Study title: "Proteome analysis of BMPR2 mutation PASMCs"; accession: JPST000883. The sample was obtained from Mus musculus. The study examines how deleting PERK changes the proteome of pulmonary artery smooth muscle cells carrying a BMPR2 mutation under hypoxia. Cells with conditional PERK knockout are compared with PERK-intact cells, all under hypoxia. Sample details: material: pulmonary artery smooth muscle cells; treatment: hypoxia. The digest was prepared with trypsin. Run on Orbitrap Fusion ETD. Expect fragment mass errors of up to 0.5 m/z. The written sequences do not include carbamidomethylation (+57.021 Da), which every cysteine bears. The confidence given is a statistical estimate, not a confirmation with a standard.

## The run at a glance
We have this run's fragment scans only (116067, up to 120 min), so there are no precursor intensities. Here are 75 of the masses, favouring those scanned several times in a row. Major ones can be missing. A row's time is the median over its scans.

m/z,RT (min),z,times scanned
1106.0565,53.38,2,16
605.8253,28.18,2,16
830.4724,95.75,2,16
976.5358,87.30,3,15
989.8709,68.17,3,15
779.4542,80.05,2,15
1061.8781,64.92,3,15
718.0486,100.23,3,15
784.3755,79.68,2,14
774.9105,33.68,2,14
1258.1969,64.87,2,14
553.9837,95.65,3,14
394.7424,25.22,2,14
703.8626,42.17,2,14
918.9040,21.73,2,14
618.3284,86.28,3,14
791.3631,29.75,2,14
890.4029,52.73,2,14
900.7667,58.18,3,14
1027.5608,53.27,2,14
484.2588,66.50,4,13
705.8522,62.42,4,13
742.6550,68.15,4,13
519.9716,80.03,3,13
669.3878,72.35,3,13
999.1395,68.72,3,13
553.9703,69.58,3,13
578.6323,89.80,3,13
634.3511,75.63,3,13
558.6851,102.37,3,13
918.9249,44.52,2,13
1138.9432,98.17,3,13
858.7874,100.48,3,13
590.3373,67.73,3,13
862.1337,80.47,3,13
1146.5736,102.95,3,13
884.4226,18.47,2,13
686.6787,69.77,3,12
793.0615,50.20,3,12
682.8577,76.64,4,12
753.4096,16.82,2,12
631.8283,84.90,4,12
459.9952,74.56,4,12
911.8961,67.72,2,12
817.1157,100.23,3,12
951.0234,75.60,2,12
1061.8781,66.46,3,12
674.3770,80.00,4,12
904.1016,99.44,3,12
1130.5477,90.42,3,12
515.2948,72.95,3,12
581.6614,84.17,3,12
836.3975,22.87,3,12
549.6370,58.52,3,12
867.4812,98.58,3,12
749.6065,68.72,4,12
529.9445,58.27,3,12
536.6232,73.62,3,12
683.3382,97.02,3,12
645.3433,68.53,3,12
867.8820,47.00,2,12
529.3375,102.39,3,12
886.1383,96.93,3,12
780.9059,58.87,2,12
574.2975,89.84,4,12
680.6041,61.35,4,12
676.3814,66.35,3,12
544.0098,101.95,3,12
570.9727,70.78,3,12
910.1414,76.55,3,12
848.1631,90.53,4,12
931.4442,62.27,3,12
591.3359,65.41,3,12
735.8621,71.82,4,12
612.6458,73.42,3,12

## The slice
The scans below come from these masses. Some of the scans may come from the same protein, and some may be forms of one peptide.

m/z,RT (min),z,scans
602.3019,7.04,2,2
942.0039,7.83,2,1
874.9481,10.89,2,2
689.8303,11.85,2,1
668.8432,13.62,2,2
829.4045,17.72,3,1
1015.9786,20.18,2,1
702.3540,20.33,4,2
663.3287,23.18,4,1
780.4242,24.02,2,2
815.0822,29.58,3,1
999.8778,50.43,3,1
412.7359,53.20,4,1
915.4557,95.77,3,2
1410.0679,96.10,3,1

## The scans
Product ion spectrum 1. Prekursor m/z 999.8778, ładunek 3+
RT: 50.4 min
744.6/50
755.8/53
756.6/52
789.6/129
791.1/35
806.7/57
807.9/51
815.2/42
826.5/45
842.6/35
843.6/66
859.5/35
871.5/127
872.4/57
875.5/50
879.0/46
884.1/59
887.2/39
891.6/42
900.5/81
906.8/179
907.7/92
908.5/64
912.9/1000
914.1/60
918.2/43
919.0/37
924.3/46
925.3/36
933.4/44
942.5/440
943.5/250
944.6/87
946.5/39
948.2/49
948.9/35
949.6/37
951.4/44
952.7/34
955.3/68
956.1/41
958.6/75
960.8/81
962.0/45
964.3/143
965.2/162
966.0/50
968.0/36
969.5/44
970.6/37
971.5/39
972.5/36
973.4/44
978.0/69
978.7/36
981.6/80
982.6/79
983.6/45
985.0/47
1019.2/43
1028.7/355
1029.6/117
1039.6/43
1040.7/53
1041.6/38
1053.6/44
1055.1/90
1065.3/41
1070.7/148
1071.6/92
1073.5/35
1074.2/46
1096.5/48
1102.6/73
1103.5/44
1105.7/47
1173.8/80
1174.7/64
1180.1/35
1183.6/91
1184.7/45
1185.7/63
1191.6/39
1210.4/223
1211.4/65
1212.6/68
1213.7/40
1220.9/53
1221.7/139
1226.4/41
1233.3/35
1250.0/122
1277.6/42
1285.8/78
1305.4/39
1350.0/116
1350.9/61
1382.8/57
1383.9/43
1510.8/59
Sequences that fit: {"WIEAGPVVLKHPASEAEIQPQTQVTLR": 0.99}
Ion assignments: y25³⁺ 900.5 | y8 942.5 | y8 iso1 943.5 | b18²⁺ 964.3 | b19²⁺ 1028.7 | y9 1070.7 | y9 iso1 1071.6 | y10 1183.6 | y10 iso1 1184.7 | y23²⁺ 1250.0 | y25²⁺ 1350.0

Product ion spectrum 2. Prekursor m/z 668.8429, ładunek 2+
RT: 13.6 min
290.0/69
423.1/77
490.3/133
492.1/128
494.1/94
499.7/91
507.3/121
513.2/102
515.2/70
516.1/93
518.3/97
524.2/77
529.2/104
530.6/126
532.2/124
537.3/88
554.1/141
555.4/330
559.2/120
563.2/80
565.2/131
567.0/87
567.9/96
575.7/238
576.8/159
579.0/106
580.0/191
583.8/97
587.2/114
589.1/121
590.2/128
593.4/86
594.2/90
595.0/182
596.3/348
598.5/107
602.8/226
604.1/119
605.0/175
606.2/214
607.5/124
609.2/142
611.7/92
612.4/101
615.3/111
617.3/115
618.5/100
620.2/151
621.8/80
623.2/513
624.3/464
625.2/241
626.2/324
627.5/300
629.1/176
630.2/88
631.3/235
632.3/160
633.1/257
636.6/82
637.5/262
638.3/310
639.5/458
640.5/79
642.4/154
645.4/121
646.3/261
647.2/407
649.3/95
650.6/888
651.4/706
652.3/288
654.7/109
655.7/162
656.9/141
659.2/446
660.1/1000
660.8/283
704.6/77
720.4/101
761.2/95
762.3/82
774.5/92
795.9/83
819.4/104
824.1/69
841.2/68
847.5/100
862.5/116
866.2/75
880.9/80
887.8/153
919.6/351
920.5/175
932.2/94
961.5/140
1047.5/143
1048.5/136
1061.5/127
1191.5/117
Sequences that fit: {"CEKGTTAVLTEK": 0.99}
Ion assignments: b2 290.0 | y4 490.3 | y10²⁺ 524.2 | b5-NH3 559.2 | parent-H2O²⁺ 660.1 | b8 847.5 | y8 862.5 | y9 919.6 | y9 iso1 920.5 | y10 1047.5 | b10 1061.5

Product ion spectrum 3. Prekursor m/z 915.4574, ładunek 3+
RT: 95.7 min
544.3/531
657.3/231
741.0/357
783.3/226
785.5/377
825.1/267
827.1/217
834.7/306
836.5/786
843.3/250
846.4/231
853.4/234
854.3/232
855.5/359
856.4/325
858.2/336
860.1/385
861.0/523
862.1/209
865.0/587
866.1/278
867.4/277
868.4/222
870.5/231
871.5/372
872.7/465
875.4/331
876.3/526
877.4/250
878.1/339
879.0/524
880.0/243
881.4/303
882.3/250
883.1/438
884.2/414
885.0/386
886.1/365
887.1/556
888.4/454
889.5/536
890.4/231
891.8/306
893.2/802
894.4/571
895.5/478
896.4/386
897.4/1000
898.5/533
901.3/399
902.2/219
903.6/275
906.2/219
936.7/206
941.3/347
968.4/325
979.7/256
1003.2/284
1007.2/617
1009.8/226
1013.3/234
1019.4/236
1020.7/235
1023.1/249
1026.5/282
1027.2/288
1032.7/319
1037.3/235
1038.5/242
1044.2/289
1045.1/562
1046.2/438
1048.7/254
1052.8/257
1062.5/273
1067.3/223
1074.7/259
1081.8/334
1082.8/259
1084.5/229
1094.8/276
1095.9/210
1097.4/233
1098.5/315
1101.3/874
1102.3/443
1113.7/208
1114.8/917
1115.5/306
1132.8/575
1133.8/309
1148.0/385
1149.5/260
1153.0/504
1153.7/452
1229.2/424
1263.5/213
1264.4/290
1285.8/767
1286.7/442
Sequences that fit: {"YMWPDPSGTLDPTWALQQLQQLR": 0.90}
Ion assignments: y4 544.3 | y5 657.3 | y6 785.5 | y14²⁺ 855.5 | b15²⁺ 860.1 | y15²⁺ 906.2 | y8 or y18²⁺ 1026.5 | b19²⁺ 1101.3 | y20²⁺ 1132.8 | b21²⁺ 1229.2 | b11 1263.5 | b22²⁺ 1285.8

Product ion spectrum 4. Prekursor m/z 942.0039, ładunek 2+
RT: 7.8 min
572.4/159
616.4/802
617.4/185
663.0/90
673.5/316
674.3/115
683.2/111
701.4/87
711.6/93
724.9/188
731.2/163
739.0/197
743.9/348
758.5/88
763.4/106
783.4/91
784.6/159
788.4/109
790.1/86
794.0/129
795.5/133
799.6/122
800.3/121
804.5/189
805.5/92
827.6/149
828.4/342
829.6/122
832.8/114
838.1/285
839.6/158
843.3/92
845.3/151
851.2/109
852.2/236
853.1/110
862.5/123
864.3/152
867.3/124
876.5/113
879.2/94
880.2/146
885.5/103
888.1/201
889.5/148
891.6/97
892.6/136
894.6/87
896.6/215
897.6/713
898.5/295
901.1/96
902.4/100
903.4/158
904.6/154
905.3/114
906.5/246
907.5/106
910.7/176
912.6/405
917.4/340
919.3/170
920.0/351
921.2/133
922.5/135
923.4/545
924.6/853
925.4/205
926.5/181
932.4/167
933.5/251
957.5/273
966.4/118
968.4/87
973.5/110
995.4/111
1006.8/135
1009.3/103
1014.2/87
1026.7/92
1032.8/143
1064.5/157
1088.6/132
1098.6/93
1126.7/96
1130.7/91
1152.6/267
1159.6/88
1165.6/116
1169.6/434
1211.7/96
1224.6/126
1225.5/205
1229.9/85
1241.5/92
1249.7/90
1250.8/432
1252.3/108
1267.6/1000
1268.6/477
Sequences that fit: {"AHVTHHSRPEDKVTLR": 0.90}
Ion assignments: y5 616.4 | y5 iso1 617.4 | y8 957.5 | b10 1152.6 | b11 1267.6 | b11 iso1 1268.6

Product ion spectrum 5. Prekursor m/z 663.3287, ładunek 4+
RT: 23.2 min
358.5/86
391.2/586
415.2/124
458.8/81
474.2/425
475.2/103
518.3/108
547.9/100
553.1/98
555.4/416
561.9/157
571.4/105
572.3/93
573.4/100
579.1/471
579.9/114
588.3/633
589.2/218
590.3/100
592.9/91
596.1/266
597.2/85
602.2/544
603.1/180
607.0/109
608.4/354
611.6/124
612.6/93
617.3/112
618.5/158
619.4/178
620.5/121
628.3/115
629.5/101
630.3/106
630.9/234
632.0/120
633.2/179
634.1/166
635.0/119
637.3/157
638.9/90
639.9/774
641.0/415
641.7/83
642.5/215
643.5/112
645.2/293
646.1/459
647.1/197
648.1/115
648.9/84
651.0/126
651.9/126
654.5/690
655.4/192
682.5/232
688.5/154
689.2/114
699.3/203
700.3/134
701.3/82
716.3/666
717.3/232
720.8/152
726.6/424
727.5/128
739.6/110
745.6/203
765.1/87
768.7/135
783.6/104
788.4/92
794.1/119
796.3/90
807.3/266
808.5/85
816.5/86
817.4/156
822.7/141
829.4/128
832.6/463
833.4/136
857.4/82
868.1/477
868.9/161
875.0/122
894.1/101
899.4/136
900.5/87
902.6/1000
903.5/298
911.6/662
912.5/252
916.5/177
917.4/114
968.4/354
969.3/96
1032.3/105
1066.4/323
Sequences that fit: {"SVVVHAGEDDLGKGGNQASLQNGNAGR": 0.99}
Ion assignments: y5 474.2 | y5 iso1 475.2 | b17³⁺ 555.4 | b18³⁺ 579.1 | y6 588.3 | y6 iso1 589.2 | b13²⁺ 654.5 | y7 716.3 | y7 iso1 717.3 | b22³⁺ 726.6 | y16²⁺ 765.1 | y8 829.4 | b17²⁺ 832.6 | b18²⁺ 868.1 | b19²⁺ 911.6 | y9 916.5 | y9 iso1 917.4 | b20²⁺ 968.4

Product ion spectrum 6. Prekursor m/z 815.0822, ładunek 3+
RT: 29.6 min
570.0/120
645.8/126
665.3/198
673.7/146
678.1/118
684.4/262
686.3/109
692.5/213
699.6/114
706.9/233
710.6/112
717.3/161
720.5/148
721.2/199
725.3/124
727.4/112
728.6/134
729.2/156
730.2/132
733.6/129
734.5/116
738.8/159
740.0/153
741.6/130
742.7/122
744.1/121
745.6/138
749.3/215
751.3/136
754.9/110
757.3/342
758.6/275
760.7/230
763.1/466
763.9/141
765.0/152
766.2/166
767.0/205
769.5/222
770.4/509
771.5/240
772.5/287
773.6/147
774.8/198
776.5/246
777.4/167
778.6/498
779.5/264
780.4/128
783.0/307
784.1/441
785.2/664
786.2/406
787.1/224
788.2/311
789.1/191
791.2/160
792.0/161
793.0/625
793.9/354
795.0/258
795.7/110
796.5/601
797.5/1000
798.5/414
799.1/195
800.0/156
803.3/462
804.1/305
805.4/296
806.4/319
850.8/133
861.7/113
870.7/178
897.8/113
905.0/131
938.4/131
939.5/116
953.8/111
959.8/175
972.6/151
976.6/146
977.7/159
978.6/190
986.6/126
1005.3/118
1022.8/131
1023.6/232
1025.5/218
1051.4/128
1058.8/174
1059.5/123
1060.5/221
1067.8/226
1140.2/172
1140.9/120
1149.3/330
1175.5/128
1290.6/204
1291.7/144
Sequences that fit: {"QGRPIILCSKDDTESSKFAYK": 0.99}
Ion assignments: y11²⁺ 645.8 | b6 665.3 | b12²⁺ 692.5 | b7 778.6 | b7 iso1 779.5 | b8 938.4 | b9 1025.5 | y9 1060.5 | b19²⁺ 1067.8 | b20²⁺ 1149.3 | y10 1175.5 | y11 1290.6 | y11 iso1 1291.7

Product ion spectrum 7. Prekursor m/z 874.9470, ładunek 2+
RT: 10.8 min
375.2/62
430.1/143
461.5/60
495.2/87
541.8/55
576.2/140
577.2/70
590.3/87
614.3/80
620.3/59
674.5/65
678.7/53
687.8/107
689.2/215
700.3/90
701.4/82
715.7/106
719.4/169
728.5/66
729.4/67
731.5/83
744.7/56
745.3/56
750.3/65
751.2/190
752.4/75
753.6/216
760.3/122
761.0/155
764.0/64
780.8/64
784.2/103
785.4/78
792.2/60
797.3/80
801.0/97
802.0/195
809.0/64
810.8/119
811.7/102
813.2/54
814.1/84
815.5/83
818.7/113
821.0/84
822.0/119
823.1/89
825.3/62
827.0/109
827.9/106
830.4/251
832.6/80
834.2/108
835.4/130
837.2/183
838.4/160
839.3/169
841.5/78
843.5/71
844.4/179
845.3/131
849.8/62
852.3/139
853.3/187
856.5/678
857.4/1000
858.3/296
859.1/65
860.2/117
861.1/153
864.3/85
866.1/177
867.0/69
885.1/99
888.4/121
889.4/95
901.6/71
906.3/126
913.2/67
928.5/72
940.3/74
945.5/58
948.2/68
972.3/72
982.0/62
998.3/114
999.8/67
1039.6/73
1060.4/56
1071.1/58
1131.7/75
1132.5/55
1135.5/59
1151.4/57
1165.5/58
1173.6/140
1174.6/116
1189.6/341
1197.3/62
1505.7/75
Sequences that fit: {"ITRNEHHTALSNMPK": 0.99}
Ion assignments: y3 375.2 | y5 576.2 | y5 iso1 577.2 | b5 614.3 | b12²⁺ 687.8 | y6 689.2 | b6 751.2 | b6 iso1 752.4 | y7 760.3 | parent-H2O²⁺ 866.1 | b7 888.4 | b8-NH3 972.3 | y9 998.3 | b9 1060.4 | y10 1135.5 | b10 1173.6 | b10 iso1 1174.6 | b13 1505.7

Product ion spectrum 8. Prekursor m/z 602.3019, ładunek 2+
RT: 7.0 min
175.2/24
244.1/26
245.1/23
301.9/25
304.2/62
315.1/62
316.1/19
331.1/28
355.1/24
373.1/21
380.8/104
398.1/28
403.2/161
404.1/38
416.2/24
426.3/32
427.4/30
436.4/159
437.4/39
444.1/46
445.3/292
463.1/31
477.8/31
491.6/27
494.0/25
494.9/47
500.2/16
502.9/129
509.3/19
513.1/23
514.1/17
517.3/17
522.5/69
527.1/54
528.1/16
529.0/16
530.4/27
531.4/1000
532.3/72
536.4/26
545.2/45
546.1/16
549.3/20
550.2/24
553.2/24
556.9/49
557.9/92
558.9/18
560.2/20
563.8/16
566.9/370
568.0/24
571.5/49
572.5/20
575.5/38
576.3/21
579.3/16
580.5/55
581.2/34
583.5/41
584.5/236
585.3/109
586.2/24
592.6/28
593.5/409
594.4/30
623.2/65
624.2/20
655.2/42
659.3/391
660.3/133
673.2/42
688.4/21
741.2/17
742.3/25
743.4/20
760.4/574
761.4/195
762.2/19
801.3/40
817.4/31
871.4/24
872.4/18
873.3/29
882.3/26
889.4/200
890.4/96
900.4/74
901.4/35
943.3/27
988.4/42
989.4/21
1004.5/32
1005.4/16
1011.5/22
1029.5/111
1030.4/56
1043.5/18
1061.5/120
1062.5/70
Sequences that fit: {"AAGDETGAKVER": 0.99}
Ion assignments: y2 304.2 | b4 315.1 | y7²⁺ 380.8 | y3 403.2 | y3 iso1 404.1 | y8-H2O²⁺ 436.4 | b5 444.1 | y8²⁺ 445.3 | y9²⁺ 502.9 | b6-H2O 527.1 | b6-H2O iso1 528.1 | y4 or y10²⁺ 531.4 | b6 545.2 | b6 iso1 546.1 | y11-H2O²⁺ 557.9 | y11²⁺ 566.9 | y5-NH3 585.3 | y5-NH3 iso1 586.2 | parent-H2O²⁺ 593.5 | b8-H2O 655.2 | y6 659.3 | y6 iso1 660.3 | b8 673.2 | y7-H2O 742.3 | y7 760.4 | y7 iso1 761.4 | b9 801.3 | y8-H2O 871.4 | b10-H2O 882.3 | y8 889.4 | y8 iso1 890.4 | b10 900.4 | b10 iso1 901.4 | y9 1004.5 | y9 iso1 1005.4 | b11-H2O 1011.5 | b11 1029.5 | b11 iso1 1030.4 | y10 1061.5 | y10 iso1 1062.5

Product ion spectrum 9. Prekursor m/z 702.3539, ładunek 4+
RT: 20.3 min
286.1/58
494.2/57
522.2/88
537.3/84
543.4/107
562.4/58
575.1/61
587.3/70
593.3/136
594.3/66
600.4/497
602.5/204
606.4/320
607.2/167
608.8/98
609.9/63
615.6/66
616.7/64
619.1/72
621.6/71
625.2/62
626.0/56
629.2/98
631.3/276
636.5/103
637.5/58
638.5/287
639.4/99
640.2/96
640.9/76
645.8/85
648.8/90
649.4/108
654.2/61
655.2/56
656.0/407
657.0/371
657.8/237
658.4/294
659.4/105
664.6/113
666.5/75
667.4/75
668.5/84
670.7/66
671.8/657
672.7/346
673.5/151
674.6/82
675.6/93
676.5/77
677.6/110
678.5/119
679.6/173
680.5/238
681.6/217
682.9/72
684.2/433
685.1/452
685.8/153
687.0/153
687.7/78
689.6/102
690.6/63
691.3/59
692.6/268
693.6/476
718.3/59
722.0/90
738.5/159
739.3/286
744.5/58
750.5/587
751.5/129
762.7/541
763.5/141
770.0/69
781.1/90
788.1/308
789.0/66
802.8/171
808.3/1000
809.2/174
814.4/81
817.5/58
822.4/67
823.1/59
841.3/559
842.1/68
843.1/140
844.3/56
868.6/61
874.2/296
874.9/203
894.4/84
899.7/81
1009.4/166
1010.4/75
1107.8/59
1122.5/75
Sequences that fit: {"SVVVHAGEDDLGKGGNQASLQNGNAGRR": 0.99}
Ion assignments: b3 286.1 | b5 522.2 | b6 593.3 | b6 iso1 594.3 | y18³⁺ 600.4 | y12²⁺ 636.5 | y13²⁺ 693.6 | y14²⁺ 722.0 | y7 744.5 | y15²⁺ 750.5 | y23³⁺ 762.7 | y24³⁺ 808.3 | y16²⁺ 814.4 | y25³⁺ 841.3 | y17²⁺ 843.1 | b9 894.4 | y18²⁺ 899.7 | b10 1009.4 | b10 iso1 1010.4 | y22²⁺ 1107.8 | b11 1122.5

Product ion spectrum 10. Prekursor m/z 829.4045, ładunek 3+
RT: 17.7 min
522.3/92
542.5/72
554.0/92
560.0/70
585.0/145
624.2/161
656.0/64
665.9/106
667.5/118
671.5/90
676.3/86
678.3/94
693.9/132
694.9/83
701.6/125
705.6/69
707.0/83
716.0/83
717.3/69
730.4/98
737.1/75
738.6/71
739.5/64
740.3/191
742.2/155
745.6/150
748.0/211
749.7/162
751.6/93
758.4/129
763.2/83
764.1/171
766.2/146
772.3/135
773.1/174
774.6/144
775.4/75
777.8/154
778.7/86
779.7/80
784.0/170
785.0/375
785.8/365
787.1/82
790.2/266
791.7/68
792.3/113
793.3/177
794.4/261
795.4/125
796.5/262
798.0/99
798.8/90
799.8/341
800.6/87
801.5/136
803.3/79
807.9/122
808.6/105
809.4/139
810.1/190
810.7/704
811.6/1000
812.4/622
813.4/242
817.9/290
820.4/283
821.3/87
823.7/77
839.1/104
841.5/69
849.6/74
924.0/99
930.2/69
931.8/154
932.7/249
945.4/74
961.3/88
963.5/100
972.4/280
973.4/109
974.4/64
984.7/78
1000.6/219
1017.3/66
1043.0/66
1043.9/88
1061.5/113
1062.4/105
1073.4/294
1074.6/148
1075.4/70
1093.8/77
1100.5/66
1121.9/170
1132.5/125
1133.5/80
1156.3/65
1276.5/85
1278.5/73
Sequences that fit: {"LMELHGEGGSSGKAAGDETGAKVER": 0.99}
Ion assignments: b5 624.2 | y15²⁺ 738.6 | b17²⁺ 799.8 | y17²⁺ 810.7 | y18²⁺ 839.1 | y21²⁺ 1000.6 | y10 1061.5 | y23²⁺ 1121.9 | y11 1132.5 | y11 iso1 1133.5

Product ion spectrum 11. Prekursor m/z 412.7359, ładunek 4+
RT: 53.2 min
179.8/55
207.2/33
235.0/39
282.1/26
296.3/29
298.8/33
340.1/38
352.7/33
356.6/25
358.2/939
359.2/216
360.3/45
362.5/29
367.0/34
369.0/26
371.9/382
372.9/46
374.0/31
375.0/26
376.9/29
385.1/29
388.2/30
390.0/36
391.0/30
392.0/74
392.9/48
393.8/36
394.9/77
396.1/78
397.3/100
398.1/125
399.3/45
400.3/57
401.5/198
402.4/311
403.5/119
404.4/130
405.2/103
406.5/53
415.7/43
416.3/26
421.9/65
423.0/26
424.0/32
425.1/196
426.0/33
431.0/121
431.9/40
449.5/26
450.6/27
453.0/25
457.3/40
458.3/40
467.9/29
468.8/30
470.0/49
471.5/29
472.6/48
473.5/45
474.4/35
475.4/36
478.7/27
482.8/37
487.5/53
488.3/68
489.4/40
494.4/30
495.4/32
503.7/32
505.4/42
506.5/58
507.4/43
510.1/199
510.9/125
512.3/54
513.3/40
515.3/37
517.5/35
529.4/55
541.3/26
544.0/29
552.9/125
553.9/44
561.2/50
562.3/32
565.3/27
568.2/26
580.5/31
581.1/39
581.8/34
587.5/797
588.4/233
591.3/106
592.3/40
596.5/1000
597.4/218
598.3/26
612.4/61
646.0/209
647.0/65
Sequences that fit: {"SKLDFLRPFSVPNK": 0.95}
Ion assignments: y3 358.2 | y3 iso1 359.2 | b10³⁺ 398.1 | y10³⁺ 402.4 | b7²⁺ 431.0 | b9²⁺ 552.9 | b10-H2O²⁺ 587.5 | b5 591.3 | b5 iso1 592.3 | b10²⁺ 596.5 | b11²⁺ 646.0

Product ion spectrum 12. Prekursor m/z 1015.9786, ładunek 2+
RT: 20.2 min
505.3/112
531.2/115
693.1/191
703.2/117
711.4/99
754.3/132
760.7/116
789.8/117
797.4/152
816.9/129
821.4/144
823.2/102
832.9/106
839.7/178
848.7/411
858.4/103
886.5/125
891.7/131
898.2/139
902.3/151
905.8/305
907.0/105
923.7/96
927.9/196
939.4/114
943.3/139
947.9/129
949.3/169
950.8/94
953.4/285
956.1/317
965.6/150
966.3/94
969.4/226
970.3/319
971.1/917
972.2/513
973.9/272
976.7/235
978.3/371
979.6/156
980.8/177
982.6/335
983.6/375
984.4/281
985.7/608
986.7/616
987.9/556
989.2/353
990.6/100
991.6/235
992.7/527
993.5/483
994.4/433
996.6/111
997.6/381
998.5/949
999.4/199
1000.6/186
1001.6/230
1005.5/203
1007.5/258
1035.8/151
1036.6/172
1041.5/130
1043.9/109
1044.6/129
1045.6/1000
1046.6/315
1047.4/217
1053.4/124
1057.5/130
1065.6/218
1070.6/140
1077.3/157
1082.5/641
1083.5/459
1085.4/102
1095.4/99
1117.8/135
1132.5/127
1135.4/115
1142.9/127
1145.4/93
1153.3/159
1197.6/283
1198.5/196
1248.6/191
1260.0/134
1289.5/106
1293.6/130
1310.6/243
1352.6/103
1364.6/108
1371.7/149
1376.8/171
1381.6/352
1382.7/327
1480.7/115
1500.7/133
Sequences that fit: {"GYDSAGVAIDGNNHEVKER": 0.99}
Ion assignments: y4 531.2 | b8-H2O 703.2 | y6 797.4 | y16²⁺ 848.7 | y17²⁺ 905.8 | b10 949.3 | y9 1082.5 | y9 iso1 1083.5 | y10 1197.6 | y10 iso1 1198.5 | y11 1310.6 | b14 1371.7 | y12 1381.6 | y12 iso1 1382.7 | y13 1480.7 | b15 1500.7

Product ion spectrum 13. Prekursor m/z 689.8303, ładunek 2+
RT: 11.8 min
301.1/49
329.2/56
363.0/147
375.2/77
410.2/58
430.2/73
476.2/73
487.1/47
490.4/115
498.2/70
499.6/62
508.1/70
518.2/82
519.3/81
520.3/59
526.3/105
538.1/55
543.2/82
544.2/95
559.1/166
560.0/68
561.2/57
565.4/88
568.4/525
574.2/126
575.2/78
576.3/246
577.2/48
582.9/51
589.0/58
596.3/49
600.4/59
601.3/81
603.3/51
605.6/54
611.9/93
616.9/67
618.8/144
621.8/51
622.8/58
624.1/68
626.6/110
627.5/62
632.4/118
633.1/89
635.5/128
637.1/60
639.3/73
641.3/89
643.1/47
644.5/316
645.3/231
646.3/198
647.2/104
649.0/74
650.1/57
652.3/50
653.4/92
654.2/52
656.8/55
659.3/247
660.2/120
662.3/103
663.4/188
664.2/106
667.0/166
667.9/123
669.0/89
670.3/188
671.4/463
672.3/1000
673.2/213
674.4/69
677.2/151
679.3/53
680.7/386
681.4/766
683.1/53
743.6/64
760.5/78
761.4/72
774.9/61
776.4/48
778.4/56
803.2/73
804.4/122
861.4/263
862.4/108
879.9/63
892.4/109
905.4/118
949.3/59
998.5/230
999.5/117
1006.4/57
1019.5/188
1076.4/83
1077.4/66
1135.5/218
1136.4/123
Against scan 7, the neutral mass is about 370.23 Da lighter. Recurring here: scan 7's y3, y5, y9 and y10. Moved by the same mass: that scan's b7 to 518.2 (b4 here).
Sequences that fit: {"NEHHTALSNMPK": 0.99}
Ion assignments: b3-H2O 363.0 | y3 375.2 | b4 518.2 | y10²⁺ or b10²⁺ 568.4 | y5 576.3 | y5 iso1 577.2 | b5-H2O 601.3 | b6-H2O or y6-NH3 672.3 | parent-H2O²⁺ 680.7 | y8 861.4 | y8 iso1 862.4 | y9 998.5 | y9 iso1 999.5 | y10 1135.5 | y10 iso1 1136.4

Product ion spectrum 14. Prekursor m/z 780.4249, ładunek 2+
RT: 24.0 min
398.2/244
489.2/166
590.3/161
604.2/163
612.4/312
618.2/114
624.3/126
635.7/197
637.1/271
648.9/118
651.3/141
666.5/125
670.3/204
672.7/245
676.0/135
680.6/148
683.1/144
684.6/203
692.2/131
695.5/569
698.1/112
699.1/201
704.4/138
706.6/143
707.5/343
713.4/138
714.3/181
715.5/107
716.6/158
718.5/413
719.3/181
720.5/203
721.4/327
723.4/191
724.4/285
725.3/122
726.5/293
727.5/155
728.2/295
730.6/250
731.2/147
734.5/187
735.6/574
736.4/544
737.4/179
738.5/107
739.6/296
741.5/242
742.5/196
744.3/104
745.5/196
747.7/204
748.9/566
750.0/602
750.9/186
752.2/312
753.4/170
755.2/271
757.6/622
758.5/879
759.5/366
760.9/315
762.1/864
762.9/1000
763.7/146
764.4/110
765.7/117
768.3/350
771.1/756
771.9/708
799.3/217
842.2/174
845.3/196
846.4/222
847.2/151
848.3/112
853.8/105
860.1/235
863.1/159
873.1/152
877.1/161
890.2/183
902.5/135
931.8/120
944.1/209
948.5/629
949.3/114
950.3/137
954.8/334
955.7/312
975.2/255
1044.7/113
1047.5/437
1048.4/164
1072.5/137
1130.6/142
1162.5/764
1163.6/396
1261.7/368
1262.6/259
Sequences that fit: {"VAKVDVTEQTGLSGR": 0.99}
Ion assignments: b4 398.2 | y5 489.2 | y6 590.3 | b6 612.4 | y13²⁺ 695.5 | b7 713.4 | y7 718.5 | y9 948.5 | y9 iso1 949.3 | y10 1047.5 | y10 iso1 1048.4 | y11 1162.5 | y11 iso1 1163.6 | y12 1261.7 | y12 iso1 1262.6

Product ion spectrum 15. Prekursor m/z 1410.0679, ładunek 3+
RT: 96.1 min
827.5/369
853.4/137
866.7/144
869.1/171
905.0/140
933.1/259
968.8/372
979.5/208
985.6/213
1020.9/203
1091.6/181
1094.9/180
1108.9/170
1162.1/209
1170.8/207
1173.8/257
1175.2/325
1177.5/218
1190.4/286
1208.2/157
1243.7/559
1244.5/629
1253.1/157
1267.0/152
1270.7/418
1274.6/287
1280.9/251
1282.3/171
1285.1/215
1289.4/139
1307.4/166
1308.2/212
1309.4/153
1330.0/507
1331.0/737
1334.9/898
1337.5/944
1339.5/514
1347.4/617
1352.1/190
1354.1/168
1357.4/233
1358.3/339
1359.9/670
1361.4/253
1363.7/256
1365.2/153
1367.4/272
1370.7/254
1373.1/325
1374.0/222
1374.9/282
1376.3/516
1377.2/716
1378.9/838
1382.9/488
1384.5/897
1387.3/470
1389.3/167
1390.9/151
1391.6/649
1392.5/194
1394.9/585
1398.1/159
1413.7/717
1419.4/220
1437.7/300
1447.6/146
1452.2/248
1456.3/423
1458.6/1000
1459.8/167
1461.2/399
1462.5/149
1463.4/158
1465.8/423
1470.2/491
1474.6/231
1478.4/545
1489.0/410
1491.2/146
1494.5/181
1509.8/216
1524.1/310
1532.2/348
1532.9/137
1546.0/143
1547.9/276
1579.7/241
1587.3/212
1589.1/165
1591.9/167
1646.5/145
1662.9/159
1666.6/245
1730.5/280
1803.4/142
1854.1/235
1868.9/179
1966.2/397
Sequences that fit: no confident match

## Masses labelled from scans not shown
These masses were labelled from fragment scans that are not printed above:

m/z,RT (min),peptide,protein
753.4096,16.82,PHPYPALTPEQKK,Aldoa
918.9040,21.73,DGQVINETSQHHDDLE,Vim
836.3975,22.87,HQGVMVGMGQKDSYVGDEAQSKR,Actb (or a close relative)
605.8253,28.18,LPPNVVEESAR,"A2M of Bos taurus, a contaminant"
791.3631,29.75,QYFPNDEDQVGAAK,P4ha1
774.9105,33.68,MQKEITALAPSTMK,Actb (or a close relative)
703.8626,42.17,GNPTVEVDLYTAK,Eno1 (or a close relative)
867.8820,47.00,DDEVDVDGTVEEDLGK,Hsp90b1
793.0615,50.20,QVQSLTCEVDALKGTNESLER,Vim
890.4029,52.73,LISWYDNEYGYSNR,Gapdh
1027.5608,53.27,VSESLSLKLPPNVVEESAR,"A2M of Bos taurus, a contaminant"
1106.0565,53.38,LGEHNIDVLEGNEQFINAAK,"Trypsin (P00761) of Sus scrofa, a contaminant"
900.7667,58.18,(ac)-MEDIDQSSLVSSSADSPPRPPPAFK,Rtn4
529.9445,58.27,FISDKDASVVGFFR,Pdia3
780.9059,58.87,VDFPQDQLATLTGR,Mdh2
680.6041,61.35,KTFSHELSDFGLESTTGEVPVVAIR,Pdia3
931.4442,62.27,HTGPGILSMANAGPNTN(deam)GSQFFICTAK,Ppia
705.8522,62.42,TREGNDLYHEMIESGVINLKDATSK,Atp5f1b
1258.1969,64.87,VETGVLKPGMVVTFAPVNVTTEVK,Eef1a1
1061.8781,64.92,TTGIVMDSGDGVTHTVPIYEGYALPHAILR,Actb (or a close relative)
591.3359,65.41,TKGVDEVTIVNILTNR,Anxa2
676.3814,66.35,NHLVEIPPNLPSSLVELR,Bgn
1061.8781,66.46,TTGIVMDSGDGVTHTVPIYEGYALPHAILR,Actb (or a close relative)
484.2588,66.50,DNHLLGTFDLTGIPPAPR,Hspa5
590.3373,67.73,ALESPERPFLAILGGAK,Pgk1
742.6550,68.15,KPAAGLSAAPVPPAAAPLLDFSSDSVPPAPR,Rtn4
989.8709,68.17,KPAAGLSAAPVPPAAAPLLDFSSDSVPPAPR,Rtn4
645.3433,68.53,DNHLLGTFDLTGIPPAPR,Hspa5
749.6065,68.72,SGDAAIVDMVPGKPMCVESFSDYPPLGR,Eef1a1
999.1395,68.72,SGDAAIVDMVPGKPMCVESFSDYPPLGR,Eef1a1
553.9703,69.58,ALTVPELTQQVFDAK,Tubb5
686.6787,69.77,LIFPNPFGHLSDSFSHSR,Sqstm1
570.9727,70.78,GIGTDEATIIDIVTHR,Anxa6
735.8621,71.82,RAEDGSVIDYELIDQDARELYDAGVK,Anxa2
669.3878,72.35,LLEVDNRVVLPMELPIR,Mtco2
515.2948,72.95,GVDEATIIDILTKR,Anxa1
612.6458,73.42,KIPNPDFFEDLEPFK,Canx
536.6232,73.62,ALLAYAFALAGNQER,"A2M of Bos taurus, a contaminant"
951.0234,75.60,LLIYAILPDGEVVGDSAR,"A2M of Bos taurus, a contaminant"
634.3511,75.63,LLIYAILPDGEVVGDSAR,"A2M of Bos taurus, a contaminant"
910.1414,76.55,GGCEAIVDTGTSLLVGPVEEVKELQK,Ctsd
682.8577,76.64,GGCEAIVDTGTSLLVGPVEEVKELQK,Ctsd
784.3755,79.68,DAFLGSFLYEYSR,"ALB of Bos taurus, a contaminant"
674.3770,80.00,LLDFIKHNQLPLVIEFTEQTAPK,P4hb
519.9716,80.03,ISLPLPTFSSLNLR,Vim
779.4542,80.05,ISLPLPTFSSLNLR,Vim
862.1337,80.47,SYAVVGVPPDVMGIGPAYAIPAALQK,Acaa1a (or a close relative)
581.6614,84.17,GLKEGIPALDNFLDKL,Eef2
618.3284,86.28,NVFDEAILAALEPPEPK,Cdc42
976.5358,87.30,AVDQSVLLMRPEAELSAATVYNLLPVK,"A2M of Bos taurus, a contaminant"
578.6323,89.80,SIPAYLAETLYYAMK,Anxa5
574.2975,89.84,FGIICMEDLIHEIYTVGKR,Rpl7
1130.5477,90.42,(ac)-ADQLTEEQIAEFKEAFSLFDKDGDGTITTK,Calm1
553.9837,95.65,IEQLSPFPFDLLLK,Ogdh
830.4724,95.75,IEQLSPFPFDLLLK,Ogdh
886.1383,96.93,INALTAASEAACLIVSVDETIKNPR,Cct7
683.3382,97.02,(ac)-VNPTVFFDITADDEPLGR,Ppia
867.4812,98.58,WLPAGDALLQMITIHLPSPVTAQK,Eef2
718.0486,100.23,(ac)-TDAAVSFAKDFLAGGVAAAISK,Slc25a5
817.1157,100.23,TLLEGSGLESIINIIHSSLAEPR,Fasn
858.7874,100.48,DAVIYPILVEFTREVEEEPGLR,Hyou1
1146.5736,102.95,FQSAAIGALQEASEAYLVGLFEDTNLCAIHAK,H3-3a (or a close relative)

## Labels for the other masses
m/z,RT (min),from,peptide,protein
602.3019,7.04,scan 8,AAGDETGAKVER,Rps3a
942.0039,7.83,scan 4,AHVTHHSRPEDKVTLR,H2-K1
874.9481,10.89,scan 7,ITRNEHHTALSNMPK,Lnpep
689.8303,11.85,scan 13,NEHHTALSNMPK,Lnpep
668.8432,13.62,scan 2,CEKGTTAVLTEK,Psmb7
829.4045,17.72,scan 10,LMELHGEGGSSGKAAGDETGAKVER,Rps3a
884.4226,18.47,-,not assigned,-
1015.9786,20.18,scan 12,GYDSAGVAIDGNNHEVKER,Gfpt2
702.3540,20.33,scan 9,SVVVHAGEDDLGKGGNQASLQNGNAGRR,Sod3
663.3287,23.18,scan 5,SVVVHAGEDDLGKGGNQASLQNGNAGR,Sod3
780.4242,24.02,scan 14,VAKVDVTEQTGLSGR,Tmx1
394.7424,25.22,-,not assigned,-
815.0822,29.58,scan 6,QGRPIILCSKDDTESSKFAYK,Gfpt2
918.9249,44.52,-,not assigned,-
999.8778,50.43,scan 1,WIEAGPVVLKHPASEAEIQPQTQVTLR,Ptk7
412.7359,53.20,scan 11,SKLDFLRPFSVPNK,Psmb7
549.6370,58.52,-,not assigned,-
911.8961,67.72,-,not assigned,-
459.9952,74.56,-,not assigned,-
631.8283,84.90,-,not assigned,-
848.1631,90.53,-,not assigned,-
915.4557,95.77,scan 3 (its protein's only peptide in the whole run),YMWPDPSGTLDPTWALQQLQQLR,Man2b2 (rests on one peptide)
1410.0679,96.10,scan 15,not assigned,-
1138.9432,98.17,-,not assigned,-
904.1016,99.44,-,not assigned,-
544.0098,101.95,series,"probably a PEG-type polymer or detergent, one of a series with steps of C2H4O",-
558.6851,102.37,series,"probably a PEG-type polymer or detergent, one of a series with steps of C2H4O",-
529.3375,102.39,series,"probably a PEG-type polymer or detergent, one of a series with steps of C2H4O",-

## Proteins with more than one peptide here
- Scans 2 and 11: 2 peptides of Proteasome subunit beta type-7 (Psmb7, P70195). These scans cover residues 224-237 and 247-258 of its 277 residues.
- Scans 5 and 9: 2 peptides of Extracellular superoxide dismutase [Cu-Zn] (Sod3, O09164). These scans cover residues 191-218 of its 251 residues.
- Scans 6 and 12: 2 peptides of Glutamine--fructose-6-phosphate aminotransferase [isomerizing] 2 (Gfpt2, Q9Z2Z9). These scans cover residues 34-52 and 614-634 of its 682 residues.
- Scans 7 and 13: 2 peptides of Leucyl-cystinyl aminopeptidase (Lnpep, Q8C129). These scans cover residues 319-333 of its 1025 residues.
- Scans 8 and 10: 2 peptides of Small ribosomal subunit protein eS1 (Rps3a, P97351). These scans cover residues 228-252 of its 264 residues.